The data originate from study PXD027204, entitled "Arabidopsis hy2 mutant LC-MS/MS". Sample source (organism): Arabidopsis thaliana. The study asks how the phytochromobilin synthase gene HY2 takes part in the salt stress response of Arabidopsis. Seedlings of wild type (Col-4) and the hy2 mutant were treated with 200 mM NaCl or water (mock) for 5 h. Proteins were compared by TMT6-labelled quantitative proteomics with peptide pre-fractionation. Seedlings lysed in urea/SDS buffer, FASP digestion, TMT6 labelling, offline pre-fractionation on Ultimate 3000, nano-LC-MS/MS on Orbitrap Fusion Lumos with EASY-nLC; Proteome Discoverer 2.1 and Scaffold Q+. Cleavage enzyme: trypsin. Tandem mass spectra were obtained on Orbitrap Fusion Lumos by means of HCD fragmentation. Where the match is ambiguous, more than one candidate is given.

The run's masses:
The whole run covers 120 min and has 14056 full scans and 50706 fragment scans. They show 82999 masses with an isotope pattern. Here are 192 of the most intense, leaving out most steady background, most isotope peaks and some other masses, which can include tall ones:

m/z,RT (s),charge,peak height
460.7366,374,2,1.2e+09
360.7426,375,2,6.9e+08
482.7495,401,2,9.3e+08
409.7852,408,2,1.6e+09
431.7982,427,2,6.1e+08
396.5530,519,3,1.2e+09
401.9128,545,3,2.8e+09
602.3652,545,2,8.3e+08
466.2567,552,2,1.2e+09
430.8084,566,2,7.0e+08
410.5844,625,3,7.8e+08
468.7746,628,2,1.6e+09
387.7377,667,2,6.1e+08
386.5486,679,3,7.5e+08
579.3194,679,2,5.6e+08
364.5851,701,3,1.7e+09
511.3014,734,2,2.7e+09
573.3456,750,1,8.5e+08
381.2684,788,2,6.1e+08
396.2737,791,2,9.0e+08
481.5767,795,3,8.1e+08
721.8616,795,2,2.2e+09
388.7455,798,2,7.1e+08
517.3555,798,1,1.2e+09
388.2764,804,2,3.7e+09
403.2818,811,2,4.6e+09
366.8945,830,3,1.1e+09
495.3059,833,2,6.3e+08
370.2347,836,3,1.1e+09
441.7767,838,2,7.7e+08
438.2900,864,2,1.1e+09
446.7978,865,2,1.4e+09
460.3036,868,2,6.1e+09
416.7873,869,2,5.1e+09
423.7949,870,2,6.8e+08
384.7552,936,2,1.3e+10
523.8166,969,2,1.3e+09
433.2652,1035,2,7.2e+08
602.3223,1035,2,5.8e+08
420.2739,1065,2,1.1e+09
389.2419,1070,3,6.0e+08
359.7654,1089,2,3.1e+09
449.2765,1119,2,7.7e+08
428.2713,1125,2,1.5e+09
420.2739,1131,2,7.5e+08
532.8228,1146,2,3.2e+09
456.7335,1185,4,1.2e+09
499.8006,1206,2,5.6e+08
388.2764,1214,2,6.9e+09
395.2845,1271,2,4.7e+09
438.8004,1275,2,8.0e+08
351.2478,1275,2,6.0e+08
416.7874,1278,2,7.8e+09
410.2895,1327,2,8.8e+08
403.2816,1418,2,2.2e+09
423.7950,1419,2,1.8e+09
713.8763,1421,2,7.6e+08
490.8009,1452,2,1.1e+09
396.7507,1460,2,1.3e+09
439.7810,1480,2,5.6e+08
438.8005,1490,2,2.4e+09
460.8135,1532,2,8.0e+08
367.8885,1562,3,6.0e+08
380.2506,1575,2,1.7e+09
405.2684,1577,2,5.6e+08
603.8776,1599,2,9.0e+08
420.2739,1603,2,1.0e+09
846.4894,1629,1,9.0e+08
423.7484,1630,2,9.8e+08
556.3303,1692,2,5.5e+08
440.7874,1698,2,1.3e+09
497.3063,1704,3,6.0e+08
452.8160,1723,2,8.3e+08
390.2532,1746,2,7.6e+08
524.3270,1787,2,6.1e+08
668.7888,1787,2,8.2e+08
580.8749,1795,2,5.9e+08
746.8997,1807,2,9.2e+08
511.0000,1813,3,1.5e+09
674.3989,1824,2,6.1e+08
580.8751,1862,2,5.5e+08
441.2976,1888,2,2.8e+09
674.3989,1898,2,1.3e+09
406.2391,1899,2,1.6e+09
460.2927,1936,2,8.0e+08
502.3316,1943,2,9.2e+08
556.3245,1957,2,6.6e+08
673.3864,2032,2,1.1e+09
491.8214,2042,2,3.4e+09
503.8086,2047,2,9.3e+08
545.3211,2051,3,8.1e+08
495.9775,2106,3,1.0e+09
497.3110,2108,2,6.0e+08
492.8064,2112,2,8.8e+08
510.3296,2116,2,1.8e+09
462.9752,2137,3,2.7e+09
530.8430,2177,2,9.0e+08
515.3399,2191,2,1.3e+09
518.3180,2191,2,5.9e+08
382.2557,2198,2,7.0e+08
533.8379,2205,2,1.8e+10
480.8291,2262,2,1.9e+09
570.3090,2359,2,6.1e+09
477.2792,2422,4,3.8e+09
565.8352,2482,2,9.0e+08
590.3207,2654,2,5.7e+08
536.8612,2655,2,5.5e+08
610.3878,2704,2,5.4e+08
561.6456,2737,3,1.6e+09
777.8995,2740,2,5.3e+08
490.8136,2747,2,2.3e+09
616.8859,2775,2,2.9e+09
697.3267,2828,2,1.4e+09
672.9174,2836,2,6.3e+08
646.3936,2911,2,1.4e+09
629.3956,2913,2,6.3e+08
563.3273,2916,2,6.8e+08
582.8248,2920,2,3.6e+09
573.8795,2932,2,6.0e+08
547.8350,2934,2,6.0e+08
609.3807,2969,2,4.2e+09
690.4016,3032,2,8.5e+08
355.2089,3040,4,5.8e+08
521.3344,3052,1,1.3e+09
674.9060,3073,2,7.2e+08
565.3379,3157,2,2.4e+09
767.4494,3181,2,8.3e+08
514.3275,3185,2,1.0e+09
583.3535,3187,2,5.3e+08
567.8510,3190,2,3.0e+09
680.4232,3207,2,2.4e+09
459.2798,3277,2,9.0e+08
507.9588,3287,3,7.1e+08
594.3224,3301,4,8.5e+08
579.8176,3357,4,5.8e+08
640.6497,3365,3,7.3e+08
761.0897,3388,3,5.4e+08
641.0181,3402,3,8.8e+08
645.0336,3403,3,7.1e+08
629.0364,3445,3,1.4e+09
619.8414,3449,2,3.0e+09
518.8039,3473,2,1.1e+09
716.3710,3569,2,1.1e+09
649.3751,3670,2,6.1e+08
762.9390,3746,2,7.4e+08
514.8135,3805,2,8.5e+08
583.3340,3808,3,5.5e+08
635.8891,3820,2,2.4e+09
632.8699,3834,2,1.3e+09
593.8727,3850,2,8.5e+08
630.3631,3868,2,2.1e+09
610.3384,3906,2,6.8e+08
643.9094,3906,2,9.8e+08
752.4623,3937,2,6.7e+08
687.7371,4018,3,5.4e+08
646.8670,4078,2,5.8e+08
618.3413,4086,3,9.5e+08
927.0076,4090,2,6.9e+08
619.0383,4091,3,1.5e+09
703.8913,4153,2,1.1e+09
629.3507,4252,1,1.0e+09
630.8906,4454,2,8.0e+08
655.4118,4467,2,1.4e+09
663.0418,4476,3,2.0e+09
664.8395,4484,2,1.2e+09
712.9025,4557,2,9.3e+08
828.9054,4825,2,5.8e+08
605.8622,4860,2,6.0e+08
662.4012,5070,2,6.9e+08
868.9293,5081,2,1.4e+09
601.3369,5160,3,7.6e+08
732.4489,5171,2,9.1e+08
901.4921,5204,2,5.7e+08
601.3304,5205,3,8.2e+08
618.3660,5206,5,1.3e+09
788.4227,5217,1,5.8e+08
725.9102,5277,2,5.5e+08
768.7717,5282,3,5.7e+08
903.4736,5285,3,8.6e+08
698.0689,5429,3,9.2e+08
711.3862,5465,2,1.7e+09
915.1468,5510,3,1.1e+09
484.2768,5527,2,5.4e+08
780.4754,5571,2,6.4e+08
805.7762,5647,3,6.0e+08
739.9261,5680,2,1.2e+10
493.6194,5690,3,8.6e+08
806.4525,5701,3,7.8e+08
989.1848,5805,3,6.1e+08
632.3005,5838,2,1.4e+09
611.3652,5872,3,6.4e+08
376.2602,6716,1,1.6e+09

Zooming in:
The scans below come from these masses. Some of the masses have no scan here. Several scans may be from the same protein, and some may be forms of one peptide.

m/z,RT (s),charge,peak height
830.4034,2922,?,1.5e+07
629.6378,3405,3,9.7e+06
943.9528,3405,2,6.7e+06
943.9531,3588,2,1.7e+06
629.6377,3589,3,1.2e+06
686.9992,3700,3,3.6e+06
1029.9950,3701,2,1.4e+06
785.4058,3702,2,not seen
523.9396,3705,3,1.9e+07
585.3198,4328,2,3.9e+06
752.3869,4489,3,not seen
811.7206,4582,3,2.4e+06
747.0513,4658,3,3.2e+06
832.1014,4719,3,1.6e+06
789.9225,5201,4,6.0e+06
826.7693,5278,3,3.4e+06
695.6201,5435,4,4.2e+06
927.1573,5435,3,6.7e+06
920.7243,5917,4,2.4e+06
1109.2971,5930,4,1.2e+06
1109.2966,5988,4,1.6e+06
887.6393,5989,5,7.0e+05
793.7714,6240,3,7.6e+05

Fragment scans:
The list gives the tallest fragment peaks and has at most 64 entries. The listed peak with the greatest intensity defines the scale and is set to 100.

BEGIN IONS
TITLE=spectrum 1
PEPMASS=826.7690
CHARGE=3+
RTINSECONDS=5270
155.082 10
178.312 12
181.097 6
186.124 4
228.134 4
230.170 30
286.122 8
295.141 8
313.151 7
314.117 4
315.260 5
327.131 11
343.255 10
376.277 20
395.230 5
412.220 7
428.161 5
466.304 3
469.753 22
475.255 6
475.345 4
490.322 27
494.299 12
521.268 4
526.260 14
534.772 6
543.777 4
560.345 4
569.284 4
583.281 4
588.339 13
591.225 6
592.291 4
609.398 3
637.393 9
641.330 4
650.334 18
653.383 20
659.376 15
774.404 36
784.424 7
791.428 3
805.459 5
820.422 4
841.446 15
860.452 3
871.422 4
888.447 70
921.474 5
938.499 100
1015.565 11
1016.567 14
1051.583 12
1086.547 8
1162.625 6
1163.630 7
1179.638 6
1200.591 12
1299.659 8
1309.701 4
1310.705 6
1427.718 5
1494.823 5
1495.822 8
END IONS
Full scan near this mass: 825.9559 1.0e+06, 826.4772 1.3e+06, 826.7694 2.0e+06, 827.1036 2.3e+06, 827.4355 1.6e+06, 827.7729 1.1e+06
Top candidate: (+229.16)-MNIADNPTNVQLPGMYNK(+229.16) (near certain)
Peaks accounted for: 155.082 = internal-PG, 228.134 = internal-NI, 230.170 = tag ion, 286.122 = internal-PGM, 295.141 = internal-NPT-18, 313.151 = internal-NPT, 327.131 = internal-DNP, 376.277 = y1, 412.220 = internal-PTNV, 469.753 = y6^2+, 475.255 = b2, 490.322 = y2, 560.345 = a3, 588.339 = b3, 653.383 = y3, 659.376 = b4, 774.404 = b5, 784.424 = y4, 841.446 = y5, 860.452 = a6, 871.422 = b6-17, 888.447 = b6, 921.474 = y6-17, 938.499 = y6, 1051.583 = y7, 1086.547 = b8, 1162.625 = y8-17, 1163.630 = y8-17 isotope, 1179.638 = y8, 1200.591 = b9, 1299.659 = b10, 1427.718 = b11

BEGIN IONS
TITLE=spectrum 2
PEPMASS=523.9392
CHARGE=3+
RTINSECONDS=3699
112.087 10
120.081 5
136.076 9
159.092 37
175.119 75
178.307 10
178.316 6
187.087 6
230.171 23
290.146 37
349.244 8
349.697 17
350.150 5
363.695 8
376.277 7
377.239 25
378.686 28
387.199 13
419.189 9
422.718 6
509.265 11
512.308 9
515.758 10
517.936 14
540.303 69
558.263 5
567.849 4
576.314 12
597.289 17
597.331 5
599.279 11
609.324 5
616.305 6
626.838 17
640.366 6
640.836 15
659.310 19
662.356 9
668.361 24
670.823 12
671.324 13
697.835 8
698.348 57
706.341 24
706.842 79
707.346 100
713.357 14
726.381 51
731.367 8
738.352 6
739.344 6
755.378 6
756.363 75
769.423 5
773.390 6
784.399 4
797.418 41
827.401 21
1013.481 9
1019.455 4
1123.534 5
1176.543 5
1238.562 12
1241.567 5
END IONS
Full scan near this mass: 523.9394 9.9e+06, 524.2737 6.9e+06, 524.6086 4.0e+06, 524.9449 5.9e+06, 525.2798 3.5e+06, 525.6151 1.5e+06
Top candidate: (+229.16)-FYWAPTREDR (near certain)
Peaks accounted for: 112.087 = imm R-17, 120.081 = imm F, 136.076 = imm Y, 159.092 = imm W, 175.119 = y1, 230.171 = tag ion, 290.146 = y2, 349.244 = a1, 350.150 = internal-YW, 377.239 = b1, 378.686 = y6-17^2+, 387.199 = y6^2+, 419.189 = y3, 422.718 = y7^2+, 512.308 = a2, 515.758 = y8^2+, 517.936 = prec-18^3+, 540.303 = b2, 558.263 = y4-17, 576.314 = b7^2+, 597.289 = y9^2+, 599.279 = internal-PTRED, 640.836 = b8^2+, 659.310 = y5-17, 698.348 = b9^2+, 726.381 = b3, 755.378 = y6-18, 756.363 = y6-17, 769.423 = a4, 773.390 = y6, 797.418 = b4, 827.401 = y7-17, 1013.481 = y8-17, 1176.543 = y9-17

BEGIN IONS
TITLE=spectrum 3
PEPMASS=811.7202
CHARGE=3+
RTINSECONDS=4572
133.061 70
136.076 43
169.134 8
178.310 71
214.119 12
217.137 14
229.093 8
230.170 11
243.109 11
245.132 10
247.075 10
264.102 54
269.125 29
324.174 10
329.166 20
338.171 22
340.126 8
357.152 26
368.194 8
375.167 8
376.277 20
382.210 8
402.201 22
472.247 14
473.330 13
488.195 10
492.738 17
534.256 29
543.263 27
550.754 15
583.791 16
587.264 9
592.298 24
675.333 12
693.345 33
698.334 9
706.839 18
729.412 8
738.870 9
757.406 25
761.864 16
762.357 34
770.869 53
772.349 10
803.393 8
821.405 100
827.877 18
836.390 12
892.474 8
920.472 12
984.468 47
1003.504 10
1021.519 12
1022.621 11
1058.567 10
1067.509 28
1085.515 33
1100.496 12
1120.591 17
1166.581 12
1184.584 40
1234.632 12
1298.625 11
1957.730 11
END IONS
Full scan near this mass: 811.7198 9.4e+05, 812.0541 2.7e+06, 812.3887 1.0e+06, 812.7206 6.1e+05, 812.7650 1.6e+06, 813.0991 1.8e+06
Top candidate: (+229.16)-M(+15.99)GGTTQYTVNNQMVNATLMN (very likely)
Peaks accounted for: 133.061 = y1, 136.076 = imm Y, 230.170 = tag ion, 247.075 = y2-17, 264.102 = y2, 357.152 = internal-NNQ, 488.195 = internal-NNQM, 592.298 = b4, 675.333 = b5-18, 693.345 = b5, 757.406 = b6-64, 803.393 = b6-18, 821.405 = b6, 920.472 = b7-64, 984.468 = b7, 1021.519 = b8-64, 1067.509 = b8-18, 1085.515 = b8, 1120.591 = b9-64, 1166.581 = b9-18, 1184.584 = b9, 1234.632 = b10-64, 1298.625 = b10

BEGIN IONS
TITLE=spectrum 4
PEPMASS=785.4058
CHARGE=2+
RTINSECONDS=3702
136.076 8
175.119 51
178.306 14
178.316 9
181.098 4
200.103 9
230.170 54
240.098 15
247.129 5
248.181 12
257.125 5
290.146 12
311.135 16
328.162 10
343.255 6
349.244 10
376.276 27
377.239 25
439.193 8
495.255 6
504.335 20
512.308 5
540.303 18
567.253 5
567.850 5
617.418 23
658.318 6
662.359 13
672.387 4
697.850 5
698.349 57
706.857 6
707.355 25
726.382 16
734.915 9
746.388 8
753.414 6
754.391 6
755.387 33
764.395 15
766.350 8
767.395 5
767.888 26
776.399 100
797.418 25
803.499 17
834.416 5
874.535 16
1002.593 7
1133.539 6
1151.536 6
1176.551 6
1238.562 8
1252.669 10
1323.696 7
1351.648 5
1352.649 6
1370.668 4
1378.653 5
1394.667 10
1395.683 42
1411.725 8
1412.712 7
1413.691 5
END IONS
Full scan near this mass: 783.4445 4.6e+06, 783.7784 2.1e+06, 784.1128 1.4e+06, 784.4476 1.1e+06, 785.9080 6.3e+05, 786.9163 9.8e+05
Same neutral mass as scan 2, at another charge and at about the same time. Recurring here: scan 2's b1, b2, b3, b4, b9^2+, y1 and y2.
Top candidate: (+229.16)-FYWAPTREDR (near certain)
Peaks accounted for: 136.076 = imm Y, 175.119 = y1, 230.170 = tag ion, 290.146 = y2, 349.244 = a1, 377.239 = b1, 512.308 = a2, 540.303 = b2, 698.349 = b9^2+, 726.382 = b3, 776.399 = prec-18^2+, 797.418 = b4, 1176.551 = y9-17, 1378.653 = b9-17, 1395.683 = b9

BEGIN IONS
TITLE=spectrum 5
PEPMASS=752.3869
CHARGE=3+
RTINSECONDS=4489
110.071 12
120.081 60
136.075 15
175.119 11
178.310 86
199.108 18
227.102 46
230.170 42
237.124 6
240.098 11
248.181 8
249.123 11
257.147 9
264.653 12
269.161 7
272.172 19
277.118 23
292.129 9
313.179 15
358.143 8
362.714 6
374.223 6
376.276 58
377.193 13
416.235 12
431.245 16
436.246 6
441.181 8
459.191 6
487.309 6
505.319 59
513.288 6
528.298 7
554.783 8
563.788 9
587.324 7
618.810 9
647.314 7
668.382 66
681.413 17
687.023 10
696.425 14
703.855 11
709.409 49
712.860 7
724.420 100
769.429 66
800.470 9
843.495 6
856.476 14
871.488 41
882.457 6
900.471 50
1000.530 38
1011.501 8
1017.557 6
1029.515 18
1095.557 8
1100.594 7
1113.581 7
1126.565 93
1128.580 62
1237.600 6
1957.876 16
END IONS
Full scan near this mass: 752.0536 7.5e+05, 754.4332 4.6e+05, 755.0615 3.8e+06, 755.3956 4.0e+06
Top candidate: (+229.16)-EGPPVFEQP(+15.99)EMTYEK(+229.16) (very likely) or (+229.16)-EGPPVFEQPEM(+15.99)TYEK(+229.16) (long shot)
The peaks do not settle the modification site.
Peaks accounted for, assuming the first: 120.081 = imm F, 136.075 = imm Y, 230.170 = tag ion, 376.276 = y1, 416.235 = b2, 487.309 = y2-18, 505.319 = y2, 513.288 = b3, 668.382 = y3, 681.413 = a5, 709.409 = b5, 769.429 = y4, 856.476 = b6, 882.457 = y5-18, 900.471 = y5, 1011.501 = y6-18, 1029.515 = y6, 1113.581 = b8

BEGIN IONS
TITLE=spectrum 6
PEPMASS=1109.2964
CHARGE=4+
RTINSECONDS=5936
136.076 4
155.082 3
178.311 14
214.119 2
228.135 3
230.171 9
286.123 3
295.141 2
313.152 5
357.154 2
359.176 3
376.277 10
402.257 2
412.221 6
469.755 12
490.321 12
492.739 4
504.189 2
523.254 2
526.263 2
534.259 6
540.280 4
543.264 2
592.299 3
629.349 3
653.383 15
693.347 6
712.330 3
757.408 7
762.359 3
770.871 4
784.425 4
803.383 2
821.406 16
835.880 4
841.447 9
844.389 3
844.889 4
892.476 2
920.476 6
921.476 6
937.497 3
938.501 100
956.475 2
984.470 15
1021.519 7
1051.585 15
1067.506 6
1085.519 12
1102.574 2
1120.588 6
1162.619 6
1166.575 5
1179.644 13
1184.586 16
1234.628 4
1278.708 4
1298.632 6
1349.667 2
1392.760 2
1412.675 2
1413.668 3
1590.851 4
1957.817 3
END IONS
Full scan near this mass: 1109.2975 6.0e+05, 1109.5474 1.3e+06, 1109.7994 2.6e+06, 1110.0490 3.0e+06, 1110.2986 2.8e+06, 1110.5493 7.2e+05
Relative to scan 3, the neutral mass is about 2001.02 Da heavier. The peaks in common include scan 3's b4, b5, b6, b7, b8, b9 and b10.
Top candidate: (+229.16)-M(+15.99)GGTTQYTVNNQM(+15.99)VNATLMNIADNPTNVQLPGMYNK(+229.16) (very likely) or (+229.16)-M(+15.99)GGTTQYTVNNQMVNATLM(+15.99)NIADNPTNVQLPGMYNK(+229.16) (long shot)
The peaks do not settle the modification site.
Peaks accounted for, assuming the first: 136.076 = imm Y, 155.082 = internal-PG, 214.119 = internal-VN, 228.135 = internal-NI, 230.171 = tag ion, 286.123 = internal-PGM, 295.141 = internal-NPT-18, 313.152 = internal-NPT, 357.154 = internal-NNQ, 359.176 = internal-LMN, 376.277 = y1, 412.221 = internal-PTNV, 469.755 = y6^2+, 490.321 = y2, 504.189 = internal-NNQM(+15.99), 540.280 = internal-PTNVQ, 592.299 = b4, 629.349 = b5-64, 653.383 = y3, 693.347 = b5, 757.408 = b6-64, 784.425 = y4, 821.406 = b6, 841.447 = y5, 920.476 = b7-64, 921.476 = y6-17, 938.501 = y6, 956.475 = a7, 984.470 = b7, 1021.519 = b8-64, 1051.585 = y7, 1067.506 = b8-18, 1085.519 = b8, 1120.588 = b9-64, 1162.619 = y8-17, 1166.575 = b9-18, 1179.644 = y8, 1184.586 = b9, 1234.628 = b10-64, 1278.708 = y9, 1298.632 = b10, 1392.760 = y10, 1412.675 = b11, 1413.668 = b11 isotope, 1590.851 = y12

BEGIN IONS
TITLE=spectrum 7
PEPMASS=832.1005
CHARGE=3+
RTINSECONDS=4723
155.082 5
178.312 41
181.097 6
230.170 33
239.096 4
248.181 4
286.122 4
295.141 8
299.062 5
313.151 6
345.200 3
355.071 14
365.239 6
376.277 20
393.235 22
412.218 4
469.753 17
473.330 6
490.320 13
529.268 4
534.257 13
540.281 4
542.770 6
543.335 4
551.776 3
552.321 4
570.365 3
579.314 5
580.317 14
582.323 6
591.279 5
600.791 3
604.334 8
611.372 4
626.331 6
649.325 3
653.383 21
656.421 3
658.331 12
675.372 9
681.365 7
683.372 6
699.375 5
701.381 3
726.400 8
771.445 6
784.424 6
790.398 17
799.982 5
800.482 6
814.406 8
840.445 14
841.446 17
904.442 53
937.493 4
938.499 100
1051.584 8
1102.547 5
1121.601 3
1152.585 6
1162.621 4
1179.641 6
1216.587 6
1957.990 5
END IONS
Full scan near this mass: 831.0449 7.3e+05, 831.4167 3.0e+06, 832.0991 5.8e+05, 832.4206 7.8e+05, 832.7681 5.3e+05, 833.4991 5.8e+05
Relative to scan 1, the neutral mass is about 15.99 Da heavier. Shared peaks include scan 1's y2, y3, y4, y5, y6, y6^2+, y7 and y8. Moved by the same mass: scan 1's b3 to 604.334, b4 to 675.372, b5 to 790.398, b6 to 904.442, b8 to 1102.547.
Top candidate: (+229.16)-M(+15.99)NIADNPTNVQLPGMYNK(+229.16) (near certain)
Peaks accounted for: 155.082 = internal-PG, 230.170 = tag ion, 286.122 = internal-PGM, 295.141 = internal-NPT-18, 313.151 = internal-NPT, 376.277 = y1, 412.218 = internal-PTNV, 469.753 = y6^2+, 490.320 = y2, 540.281 = internal-PTNVQ, 604.334 = b3, 611.372 = b4-64, 653.383 = y3, 675.372 = b4, 726.400 = b5-64, 784.424 = y4, 790.398 = b5, 840.445 = b6-64, 841.446 = y5, 904.442 = b6, 937.493 = b7-64, 938.499 = y6, 1051.584 = y7, 1102.547 = b8, 1152.585 = b9-64, 1162.621 = y8-17, 1179.641 = y8, 1216.587 = b9

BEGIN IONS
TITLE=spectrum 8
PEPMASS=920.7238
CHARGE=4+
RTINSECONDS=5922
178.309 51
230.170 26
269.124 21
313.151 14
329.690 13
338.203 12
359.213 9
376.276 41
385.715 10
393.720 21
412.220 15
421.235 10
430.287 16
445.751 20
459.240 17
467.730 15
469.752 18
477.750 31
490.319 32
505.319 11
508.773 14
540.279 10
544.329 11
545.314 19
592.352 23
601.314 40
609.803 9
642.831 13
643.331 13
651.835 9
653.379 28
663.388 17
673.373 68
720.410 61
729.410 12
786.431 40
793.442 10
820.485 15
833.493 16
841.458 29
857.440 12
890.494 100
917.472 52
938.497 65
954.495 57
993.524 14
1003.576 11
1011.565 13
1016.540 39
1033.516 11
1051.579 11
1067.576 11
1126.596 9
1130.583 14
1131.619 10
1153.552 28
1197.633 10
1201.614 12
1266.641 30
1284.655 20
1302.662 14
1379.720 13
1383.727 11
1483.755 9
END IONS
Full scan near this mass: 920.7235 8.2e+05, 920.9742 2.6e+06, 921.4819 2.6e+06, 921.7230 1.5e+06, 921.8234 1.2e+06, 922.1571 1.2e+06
Against scan 6, the neutral mass is about 754.29 Da lighter. Recurring here: scan 6's y1, y2 and y3. Moved by the same mass: that scan's b9 to 430.287 (b2 here), b10 to 544.329 (b3 here).
Top candidate: (+229.16)-TVNNQMVNATLMNIADNPTNVQLPGM(+15.99)YNK(+229.16) (likely) or (+229.16)-TVNNQMVNATLM(+15.99)NIADNPTNVQLPGMYNK(+229.16) (long shot) or (+229.16)-TVNNQMVNATLMNIADNPTNVQLP(+15.99)GMYNK(+229.16) (long shot)
The peaks do not settle the modification site.
Peaks accounted for, assuming the first: 230.170 = tag ion, 313.151 = internal-NPT, 376.276 = y1, 412.220 = internal-PTNV, 430.287 = b2, 445.751 = y6-64^2+, 477.750 = y6^2+, 490.319 = y2, 540.279 = internal-PTNVQ, 544.329 = b3, 653.379 = y3, 786.431 = b5, 793.442 = y5-64, 857.440 = y5, 890.494 = y6-64, 917.472 = b6, 954.495 = y6, 1003.576 = y7-64, 1016.540 = b7, 1067.576 = y7, 1130.583 = b8, 1201.614 = b9, 1266.641 = y21-18^2+, 1284.655 = b10-18, 1302.662 = b10

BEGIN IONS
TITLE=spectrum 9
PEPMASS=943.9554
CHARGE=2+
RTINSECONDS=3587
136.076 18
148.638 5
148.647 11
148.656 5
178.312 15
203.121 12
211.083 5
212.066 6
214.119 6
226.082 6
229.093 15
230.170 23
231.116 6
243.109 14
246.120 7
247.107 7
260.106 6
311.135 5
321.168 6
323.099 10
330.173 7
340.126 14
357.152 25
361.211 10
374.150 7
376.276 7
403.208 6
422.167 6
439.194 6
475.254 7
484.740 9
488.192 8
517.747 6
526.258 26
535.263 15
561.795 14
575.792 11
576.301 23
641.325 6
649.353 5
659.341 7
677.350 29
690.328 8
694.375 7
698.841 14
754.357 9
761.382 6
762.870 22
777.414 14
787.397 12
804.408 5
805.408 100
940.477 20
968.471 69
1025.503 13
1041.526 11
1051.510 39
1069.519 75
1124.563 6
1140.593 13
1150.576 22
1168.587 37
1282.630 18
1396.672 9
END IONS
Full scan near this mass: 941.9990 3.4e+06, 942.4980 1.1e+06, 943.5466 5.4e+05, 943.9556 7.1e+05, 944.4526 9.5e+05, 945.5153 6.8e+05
Top candidate: (+229.16)-MGGTTQYTVNNQMVN (near certain)
Peaks accounted for: 136.076 = imm Y, 203.121 = internal-MV-28, 214.119 = y2-18, 229.093 = internal-NN, 230.170 = tag ion, 231.116 = internal-MV, 243.109 = internal-NQ, 260.106 = internal-QM, 357.152 = internal-NNQ, 361.211 = b1, 374.150 = internal-NQM, 475.254 = b3, 488.192 = internal-NNQM, 576.301 = b4, 649.353 = a5, 659.341 = b5-18, 677.350 = b5, 777.414 = a6, 787.397 = b6-18, 805.408 = b6, 940.477 = a7, 968.471 = b7, 1041.526 = a8, 1051.510 = b8-18, 1069.519 = b8, 1140.593 = a9, 1150.576 = b9-18, 1168.587 = b9, 1282.630 = b10, 1396.672 = b11

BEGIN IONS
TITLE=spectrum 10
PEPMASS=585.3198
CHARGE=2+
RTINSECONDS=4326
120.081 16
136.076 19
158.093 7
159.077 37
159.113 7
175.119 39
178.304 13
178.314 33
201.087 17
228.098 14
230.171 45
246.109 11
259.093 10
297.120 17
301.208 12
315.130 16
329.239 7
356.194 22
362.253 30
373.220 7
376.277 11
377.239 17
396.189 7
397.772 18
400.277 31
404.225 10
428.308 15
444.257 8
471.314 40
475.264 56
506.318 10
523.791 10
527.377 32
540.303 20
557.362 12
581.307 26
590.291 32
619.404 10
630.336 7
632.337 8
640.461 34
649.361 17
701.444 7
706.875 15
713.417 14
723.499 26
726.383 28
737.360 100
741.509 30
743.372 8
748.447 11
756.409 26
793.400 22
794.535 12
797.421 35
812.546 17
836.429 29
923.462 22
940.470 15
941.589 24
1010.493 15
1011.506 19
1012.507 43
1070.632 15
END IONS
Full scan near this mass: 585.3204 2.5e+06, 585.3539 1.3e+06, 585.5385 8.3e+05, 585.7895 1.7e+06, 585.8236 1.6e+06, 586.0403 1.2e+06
Against scan 2, the neutral mass is about 400.17 Da lighter. The peaks in common include that scan's b1, b2, b3, b4 and y1. Moved by the same mass: that scan's y6 to 373.220 (y3 here).
Top candidate: (+229.16)-FYWAPTR (near certain)
Peaks accounted for: 120.081 = imm F, 136.076 = imm Y, 158.093 = y1-17, 175.119 = y1, 230.171 = tag ion, 356.194 = y3-17, 373.220 = y3, 377.239 = b1, 444.257 = y4, 540.303 = b2, 630.336 = y5, 726.383 = b3, 793.400 = y6, 797.421 = b4

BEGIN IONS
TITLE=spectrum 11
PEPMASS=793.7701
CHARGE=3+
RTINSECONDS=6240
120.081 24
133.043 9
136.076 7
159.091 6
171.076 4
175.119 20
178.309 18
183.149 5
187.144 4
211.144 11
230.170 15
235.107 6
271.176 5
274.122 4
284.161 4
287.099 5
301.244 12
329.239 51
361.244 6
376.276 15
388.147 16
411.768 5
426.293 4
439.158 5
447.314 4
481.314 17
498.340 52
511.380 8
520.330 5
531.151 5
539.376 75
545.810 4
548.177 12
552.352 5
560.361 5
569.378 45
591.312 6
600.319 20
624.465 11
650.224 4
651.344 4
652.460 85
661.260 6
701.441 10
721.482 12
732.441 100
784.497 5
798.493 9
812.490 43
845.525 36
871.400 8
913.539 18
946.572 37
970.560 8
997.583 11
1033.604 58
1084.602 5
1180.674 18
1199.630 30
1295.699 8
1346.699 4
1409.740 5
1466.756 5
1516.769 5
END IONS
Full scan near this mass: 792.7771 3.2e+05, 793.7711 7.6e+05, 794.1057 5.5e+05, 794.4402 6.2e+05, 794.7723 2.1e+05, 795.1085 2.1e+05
Top candidate: (+229.16)-VPIIC(+57.02)TGNDFSTLYAPLIR (near certain)
Peaks accounted for: 120.081 = imm F, 133.043 = imm C(cam), 136.076 = imm Y, 175.119 = y1, 183.149 = internal-PI-28, 211.144 = internal-PI, 230.170 = tag ion, 235.107 = internal-FS, 271.176 = y2-17, 274.122 = internal-IC(+57.02), 287.099 = internal-GND, 301.244 = a1, 329.239 = b1, 388.147 = internal-TGND, 426.293 = b2, 481.314 = y4-17, 498.340 = y4, 511.380 = a3, 539.376 = b3, 552.352 = y5-17, 569.378 = y5, 624.465 = a4, 652.460 = b4, 732.441 = y6, 784.497 = a5, 812.490 = b5, 845.525 = y7, 913.539 = b6, 946.572 = y8, 970.560 = b7, 1033.604 = y9, 1084.602 = b8, 1180.674 = y10, 1199.630 = b9, 1295.699 = y11, 1346.699 = b10, 1409.740 = y12, 1466.756 = y13, 1516.769 = b12-18

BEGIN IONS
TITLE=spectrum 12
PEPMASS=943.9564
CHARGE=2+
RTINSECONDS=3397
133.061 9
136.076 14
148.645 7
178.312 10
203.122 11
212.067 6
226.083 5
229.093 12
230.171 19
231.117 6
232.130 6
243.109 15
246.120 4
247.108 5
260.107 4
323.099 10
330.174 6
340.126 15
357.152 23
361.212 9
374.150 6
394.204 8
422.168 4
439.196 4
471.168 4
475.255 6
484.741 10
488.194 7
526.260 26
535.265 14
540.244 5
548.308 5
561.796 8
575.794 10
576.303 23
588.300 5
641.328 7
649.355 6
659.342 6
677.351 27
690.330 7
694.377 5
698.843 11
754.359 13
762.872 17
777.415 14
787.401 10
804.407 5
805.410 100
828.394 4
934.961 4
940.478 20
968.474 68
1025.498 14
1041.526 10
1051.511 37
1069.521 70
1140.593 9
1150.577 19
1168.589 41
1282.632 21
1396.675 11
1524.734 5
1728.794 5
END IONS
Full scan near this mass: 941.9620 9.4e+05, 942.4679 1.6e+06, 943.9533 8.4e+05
Same precursor as scan 9, but 3 min earlier. Recurring here: scan 9's b4, b5, b6, b7, b8, b9, b10 and b11.
Top candidate: (+229.16)-MGGTTQYTVNNQMVN (near certain)
Peaks accounted for: 133.061 = y1, 136.076 = imm Y, 203.122 = internal-MV-28, 229.093 = internal-NN, 230.171 = tag ion, 231.117 = internal-MV, 232.130 = y2, 243.109 = internal-NQ, 260.107 = internal-QM, 357.152 = internal-NNQ, 361.212 = b1, 374.150 = internal-NQM, 475.255 = b3, 488.194 = internal-NNQM, 548.308 = a4, 576.303 = b4, 649.355 = a5, 659.342 = b5-18, 677.351 = b5, 777.415 = a6, 787.401 = b6-18, 805.410 = b6, 940.478 = a7, 968.474 = b7, 1041.526 = a8, 1051.511 = b8-18, 1069.521 = b8, 1140.593 = a9, 1150.577 = b9-18, 1168.589 = b9, 1282.632 = b10, 1396.675 = b11, 1524.734 = b12

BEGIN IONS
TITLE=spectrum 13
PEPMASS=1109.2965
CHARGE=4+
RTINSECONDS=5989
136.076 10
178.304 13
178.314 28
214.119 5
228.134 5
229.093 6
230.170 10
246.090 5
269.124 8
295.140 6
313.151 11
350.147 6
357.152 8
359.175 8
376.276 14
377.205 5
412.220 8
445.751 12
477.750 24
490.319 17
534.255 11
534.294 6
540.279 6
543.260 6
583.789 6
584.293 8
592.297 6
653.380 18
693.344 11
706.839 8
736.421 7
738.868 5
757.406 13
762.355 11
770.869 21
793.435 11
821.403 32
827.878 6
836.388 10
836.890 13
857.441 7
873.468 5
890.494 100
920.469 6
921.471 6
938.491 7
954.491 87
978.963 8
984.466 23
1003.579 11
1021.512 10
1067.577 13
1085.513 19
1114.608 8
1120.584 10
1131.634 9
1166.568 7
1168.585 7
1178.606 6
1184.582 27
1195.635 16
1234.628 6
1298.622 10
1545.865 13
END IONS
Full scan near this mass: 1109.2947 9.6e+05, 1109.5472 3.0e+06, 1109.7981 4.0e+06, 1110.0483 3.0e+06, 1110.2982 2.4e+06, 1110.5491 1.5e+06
The same precursor as scan 6. A modification may sit on another residue here, which would move the fragments between the two sites. Recurring here: scan 6's b6, b7, b8, b9, b10, y1, y2 and y3.
Top candidate: (+229.16)-M(+15.99)GGTTQYTVNNQMVNATLMNIADNPTNVQLPGM(+15.99)YNK(+229.16) (very likely)
Peaks accounted for: 136.076 = imm Y, 214.119 = internal-VN, 228.134 = internal-NI, 229.093 = internal-NN, 230.170 = tag ion, 246.090 = internal-MN, 295.140 = internal-NPT-18, 313.151 = internal-NPT, 357.152 = internal-NNQ, 359.175 = internal-QMV, 376.276 = y1, 377.205 = b1, 412.220 = internal-PTNV, 445.751 = y6-64^2+, 477.750 = y6^2+, 490.319 = y2, 534.294 = y7^2+, 540.279 = internal-PTNVQ, 592.297 = b4, 653.380 = y3, 693.344 = b5, 736.421 = y4-64, 757.406 = b6-64, 821.403 = b6, 857.441 = y5, 890.494 = y6-64, 920.469 = b7-64, 921.471 = b7-64 isotope, 954.491 = y6, 984.466 = b7, 1003.579 = y7-64, 1021.512 = b8-64, 1067.577 = y7, 1085.513 = b8, 1120.584 = b9-64, 1131.634 = y8-64, 1166.568 = b9-18, 1178.606 = y8-17, 1184.582 = b9, 1195.635 = y8, 1234.628 = b10-64, 1298.622 = b10

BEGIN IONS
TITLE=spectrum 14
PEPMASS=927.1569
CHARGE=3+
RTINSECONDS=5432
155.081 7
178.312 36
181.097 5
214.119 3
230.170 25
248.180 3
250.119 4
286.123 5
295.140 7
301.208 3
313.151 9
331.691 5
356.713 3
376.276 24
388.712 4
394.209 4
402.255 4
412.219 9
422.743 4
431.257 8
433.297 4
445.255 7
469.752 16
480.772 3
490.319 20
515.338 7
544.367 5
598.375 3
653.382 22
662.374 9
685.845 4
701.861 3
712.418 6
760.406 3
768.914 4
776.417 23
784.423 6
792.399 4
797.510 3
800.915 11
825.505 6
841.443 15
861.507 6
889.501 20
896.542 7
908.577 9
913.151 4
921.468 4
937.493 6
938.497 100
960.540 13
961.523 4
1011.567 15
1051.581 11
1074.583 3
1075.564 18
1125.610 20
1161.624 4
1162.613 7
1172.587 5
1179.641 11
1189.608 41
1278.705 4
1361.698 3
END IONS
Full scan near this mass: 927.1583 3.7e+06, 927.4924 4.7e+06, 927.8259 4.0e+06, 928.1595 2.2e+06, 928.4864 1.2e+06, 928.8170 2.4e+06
Relative to scan 7, this peptide measures about 285.17 Da heavier. Recurring here: scan 7's y2, y3, y4, y5, y6, y6^2+, y7 and y8. Shifted by that mass: that scan's b3 to 889.501 (b6 here), b4 to 960.540 (b7 here), b5 to 1075.564 (b8 here), b6 to 1189.608 (b9 here).
Top candidate: (+229.16)-ATLM(+15.99)NIADNPTNVQLPGMYNK(+229.16) (near certain)
Peaks accounted for: 155.081 = internal-PG, 214.119 = internal-NV, 230.170 = tag ion, 286.123 = internal-PGM, 295.140 = internal-NPT-18, 301.208 = b1, 313.151 = internal-NPT, 376.276 = y1, 402.255 = b2, 412.219 = internal-PTNV, 469.752 = y6^2+, 490.319 = y2, 515.338 = b3, 598.375 = b4-64, 653.382 = y3, 662.374 = b4, 712.418 = b5-64, 776.417 = b5, 784.423 = y4, 825.505 = b6-64, 841.443 = y5, 861.507 = a6, 889.501 = b6, 896.542 = b7-64, 938.497 = y6, 960.540 = b7, 1011.567 = b8-64, 1051.581 = y7, 1075.564 = b8, 1125.610 = b9-64, 1162.613 = y8-17, 1172.587 = b9-17, 1179.641 = y8, 1189.608 = b9, 1278.705 = y9

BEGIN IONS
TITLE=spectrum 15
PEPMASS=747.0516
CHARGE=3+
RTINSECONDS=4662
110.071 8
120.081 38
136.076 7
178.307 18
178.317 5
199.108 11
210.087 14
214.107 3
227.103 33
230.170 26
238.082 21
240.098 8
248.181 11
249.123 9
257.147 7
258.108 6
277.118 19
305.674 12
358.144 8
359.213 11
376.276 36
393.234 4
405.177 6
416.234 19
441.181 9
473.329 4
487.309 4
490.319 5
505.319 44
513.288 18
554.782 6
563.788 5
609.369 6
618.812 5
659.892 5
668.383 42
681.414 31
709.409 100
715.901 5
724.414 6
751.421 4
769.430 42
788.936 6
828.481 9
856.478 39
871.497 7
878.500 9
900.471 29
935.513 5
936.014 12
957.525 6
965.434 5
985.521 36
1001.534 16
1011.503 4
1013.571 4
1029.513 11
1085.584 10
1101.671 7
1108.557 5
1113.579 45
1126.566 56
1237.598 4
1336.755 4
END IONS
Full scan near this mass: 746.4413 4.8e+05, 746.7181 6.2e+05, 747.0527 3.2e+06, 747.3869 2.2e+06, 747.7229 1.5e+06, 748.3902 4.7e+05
Against scan 5, the neutral mass is about 16.01 Da lighter. Recurring here: that scan's b6, b8, y1, y2, y3, y4, y5 and y6.
Top candidate: (+229.16)-EGPPVFEQPEMTYEK(+229.16) (near certain)
Peaks accounted for: 120.081 = imm F, 136.076 = imm Y, 199.108 = internal-PE-28, 227.103 = internal-PE, 230.170 = tag ion, 240.098 = internal-EQ-18, 249.123 = internal-FE-28, 258.108 = internal-EQ, 277.118 = internal-FE, 358.144 = internal-PEM, 359.213 = b1, 376.276 = y1, 405.177 = internal-FEQ, 416.234 = b2, 487.309 = y2-18, 505.319 = y2, 513.288 = b3, 554.782 = y7-18^2+, 563.788 = y7^2+, 618.812 = y8-18^2+, 668.383 = y3, 681.414 = a5, 709.409 = b5, 751.421 = y4-18, 769.430 = y4, 828.481 = a6, 856.478 = b6, 900.471 = y5, 957.525 = a7, 985.521 = b7, 1011.503 = y6-18, 1029.513 = y6, 1085.584 = a8, 1108.557 = y7-18, 1113.579 = b8, 1126.566 = y7, 1237.598 = y8-17

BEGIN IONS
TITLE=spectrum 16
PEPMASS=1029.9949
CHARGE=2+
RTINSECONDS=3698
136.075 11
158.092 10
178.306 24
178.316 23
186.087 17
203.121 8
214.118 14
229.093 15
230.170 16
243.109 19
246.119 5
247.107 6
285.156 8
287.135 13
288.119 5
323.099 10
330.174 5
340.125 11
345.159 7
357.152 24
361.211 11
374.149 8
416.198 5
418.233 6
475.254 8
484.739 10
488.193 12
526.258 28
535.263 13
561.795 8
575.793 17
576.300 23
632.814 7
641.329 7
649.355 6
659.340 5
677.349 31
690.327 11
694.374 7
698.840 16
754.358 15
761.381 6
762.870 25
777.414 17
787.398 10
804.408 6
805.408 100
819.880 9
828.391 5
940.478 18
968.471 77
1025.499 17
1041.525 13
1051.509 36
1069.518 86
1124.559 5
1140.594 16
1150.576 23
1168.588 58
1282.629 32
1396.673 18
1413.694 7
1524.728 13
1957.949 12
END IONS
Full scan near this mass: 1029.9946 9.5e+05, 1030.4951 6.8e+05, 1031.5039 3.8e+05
Relative to scan 12, the neutral mass is about 172.08 Da heavier. Recurring here: that scan's b5, b6, b7, b8, b9, b10, b11 and b12.
Top candidate: (+229.16)-MGGTTQYTVNNQMVNAT (near certain)
Peaks accounted for: 136.075 = imm Y, 158.092 = internal-NA-28, 186.087 = internal-NA, 214.118 = internal-VN, 229.093 = internal-NN, 230.170 = tag ion, 243.109 = internal-NQ, 285.156 = internal-VNA, 287.135 = y3-18, 288.119 = y3-17, 345.159 = internal-MVN, 357.152 = internal-NNQ, 361.211 = b1, 374.149 = internal-NQM, 416.198 = internal-MVNA, 418.233 = b2, 475.254 = b3, 488.193 = internal-NNQM, 576.300 = b4, 649.355 = a5, 659.340 = b5-18, 677.349 = b5, 777.414 = a6, 787.398 = b6-18, 805.408 = b6, 940.478 = a7, 968.471 = b7, 1041.525 = a8, 1051.509 = b8-18, 1069.518 = b8, 1140.594 = a9, 1150.576 = b9-18, 1168.588 = b9, 1282.629 = b10, 1396.673 = b11, 1524.728 = b12

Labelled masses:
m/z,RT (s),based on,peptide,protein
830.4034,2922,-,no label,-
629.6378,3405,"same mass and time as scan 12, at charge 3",(+229.16)-MGGTTQYTVNNQMVN,RCA
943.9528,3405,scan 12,(+229.16)-MGGTTQYTVNNQMVN,RCA
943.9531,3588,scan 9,(+229.16)-MGGTTQYTVNNQMVN,RCA
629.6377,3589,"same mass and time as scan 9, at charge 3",(+229.16)-MGGTTQYTVNNQMVN,RCA
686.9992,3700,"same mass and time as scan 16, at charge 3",(+229.16)-MGGTTQYTVNNQMVNAT,RCA
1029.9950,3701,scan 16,(+229.16)-MGGTTQYTVNNQMVNAT,RCA
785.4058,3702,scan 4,(+229.16)-FYWAPTREDR,RCA
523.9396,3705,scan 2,(+229.16)-FYWAPTREDR,RCA
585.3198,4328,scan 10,(+229.16)-FYWAPTR,RCA
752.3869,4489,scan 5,(+229.16)-EGPPVFEQP(+15.99)EMTYEK(+229.16) (site uncertain),RCA
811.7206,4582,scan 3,(+229.16)-M(+15.99)GGTTQYTVNNQMVNATLMN,RCA
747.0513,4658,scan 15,(+229.16)-EGPPVFEQPEMTYEK(+229.16),RCA
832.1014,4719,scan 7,(+229.16)-M(+15.99)NIADNPTNVQLPGMYNK(+229.16),RCA
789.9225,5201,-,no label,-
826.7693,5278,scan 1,(+229.16)-MNIADNPTNVQLPGMYNK(+229.16),RCA
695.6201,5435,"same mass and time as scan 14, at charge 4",(+229.16)-ATLM(+15.99)NIADNPTNVQLPGMYNK(+229.16),RCA
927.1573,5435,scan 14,(+229.16)-ATLM(+15.99)NIADNPTNVQLPGMYNK(+229.16),RCA
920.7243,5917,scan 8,(+229.16)-TVNNQMVNATLMNIADNPTNVQLPGM(+15.99)YNK(+229.16) (site uncertain),RCA
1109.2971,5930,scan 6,(+229.16)-M(+15.99)GGTTQYTVNNQM(+15.99)VNATLMNIADNPTNVQLPGMYNK(+229.16) (site uncertain),RCA
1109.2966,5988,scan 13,(+229.16)-M(+15.99)GGTTQYTVNNQMVNATLMNIADNPTNVQLPGM(+15.99)YNK(+229.16),RCA
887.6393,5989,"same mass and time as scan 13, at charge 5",(+229.16)-M(+15.99)GGTTQYTVNNQMVNATLMNIADNPTNVQLPGM(+15.99)YNK(+229.16),RCA
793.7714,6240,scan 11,(+229.16)-VPIIC(+57.02)TGNDFSTLYAPLIR,RCA

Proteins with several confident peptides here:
- Scans 1, 2, 3, 4, 5, 6, 7, 8, 9, 10, 11, 12, 13, 14, 15 and 16: 11 peptides of Ribulose bisphosphate carboxylase/oxygenase activase, chloroplastic (RCA, P10896). These scans cover residues 237-272, 278-296, 303-312 and 378-392 of its 474 residues.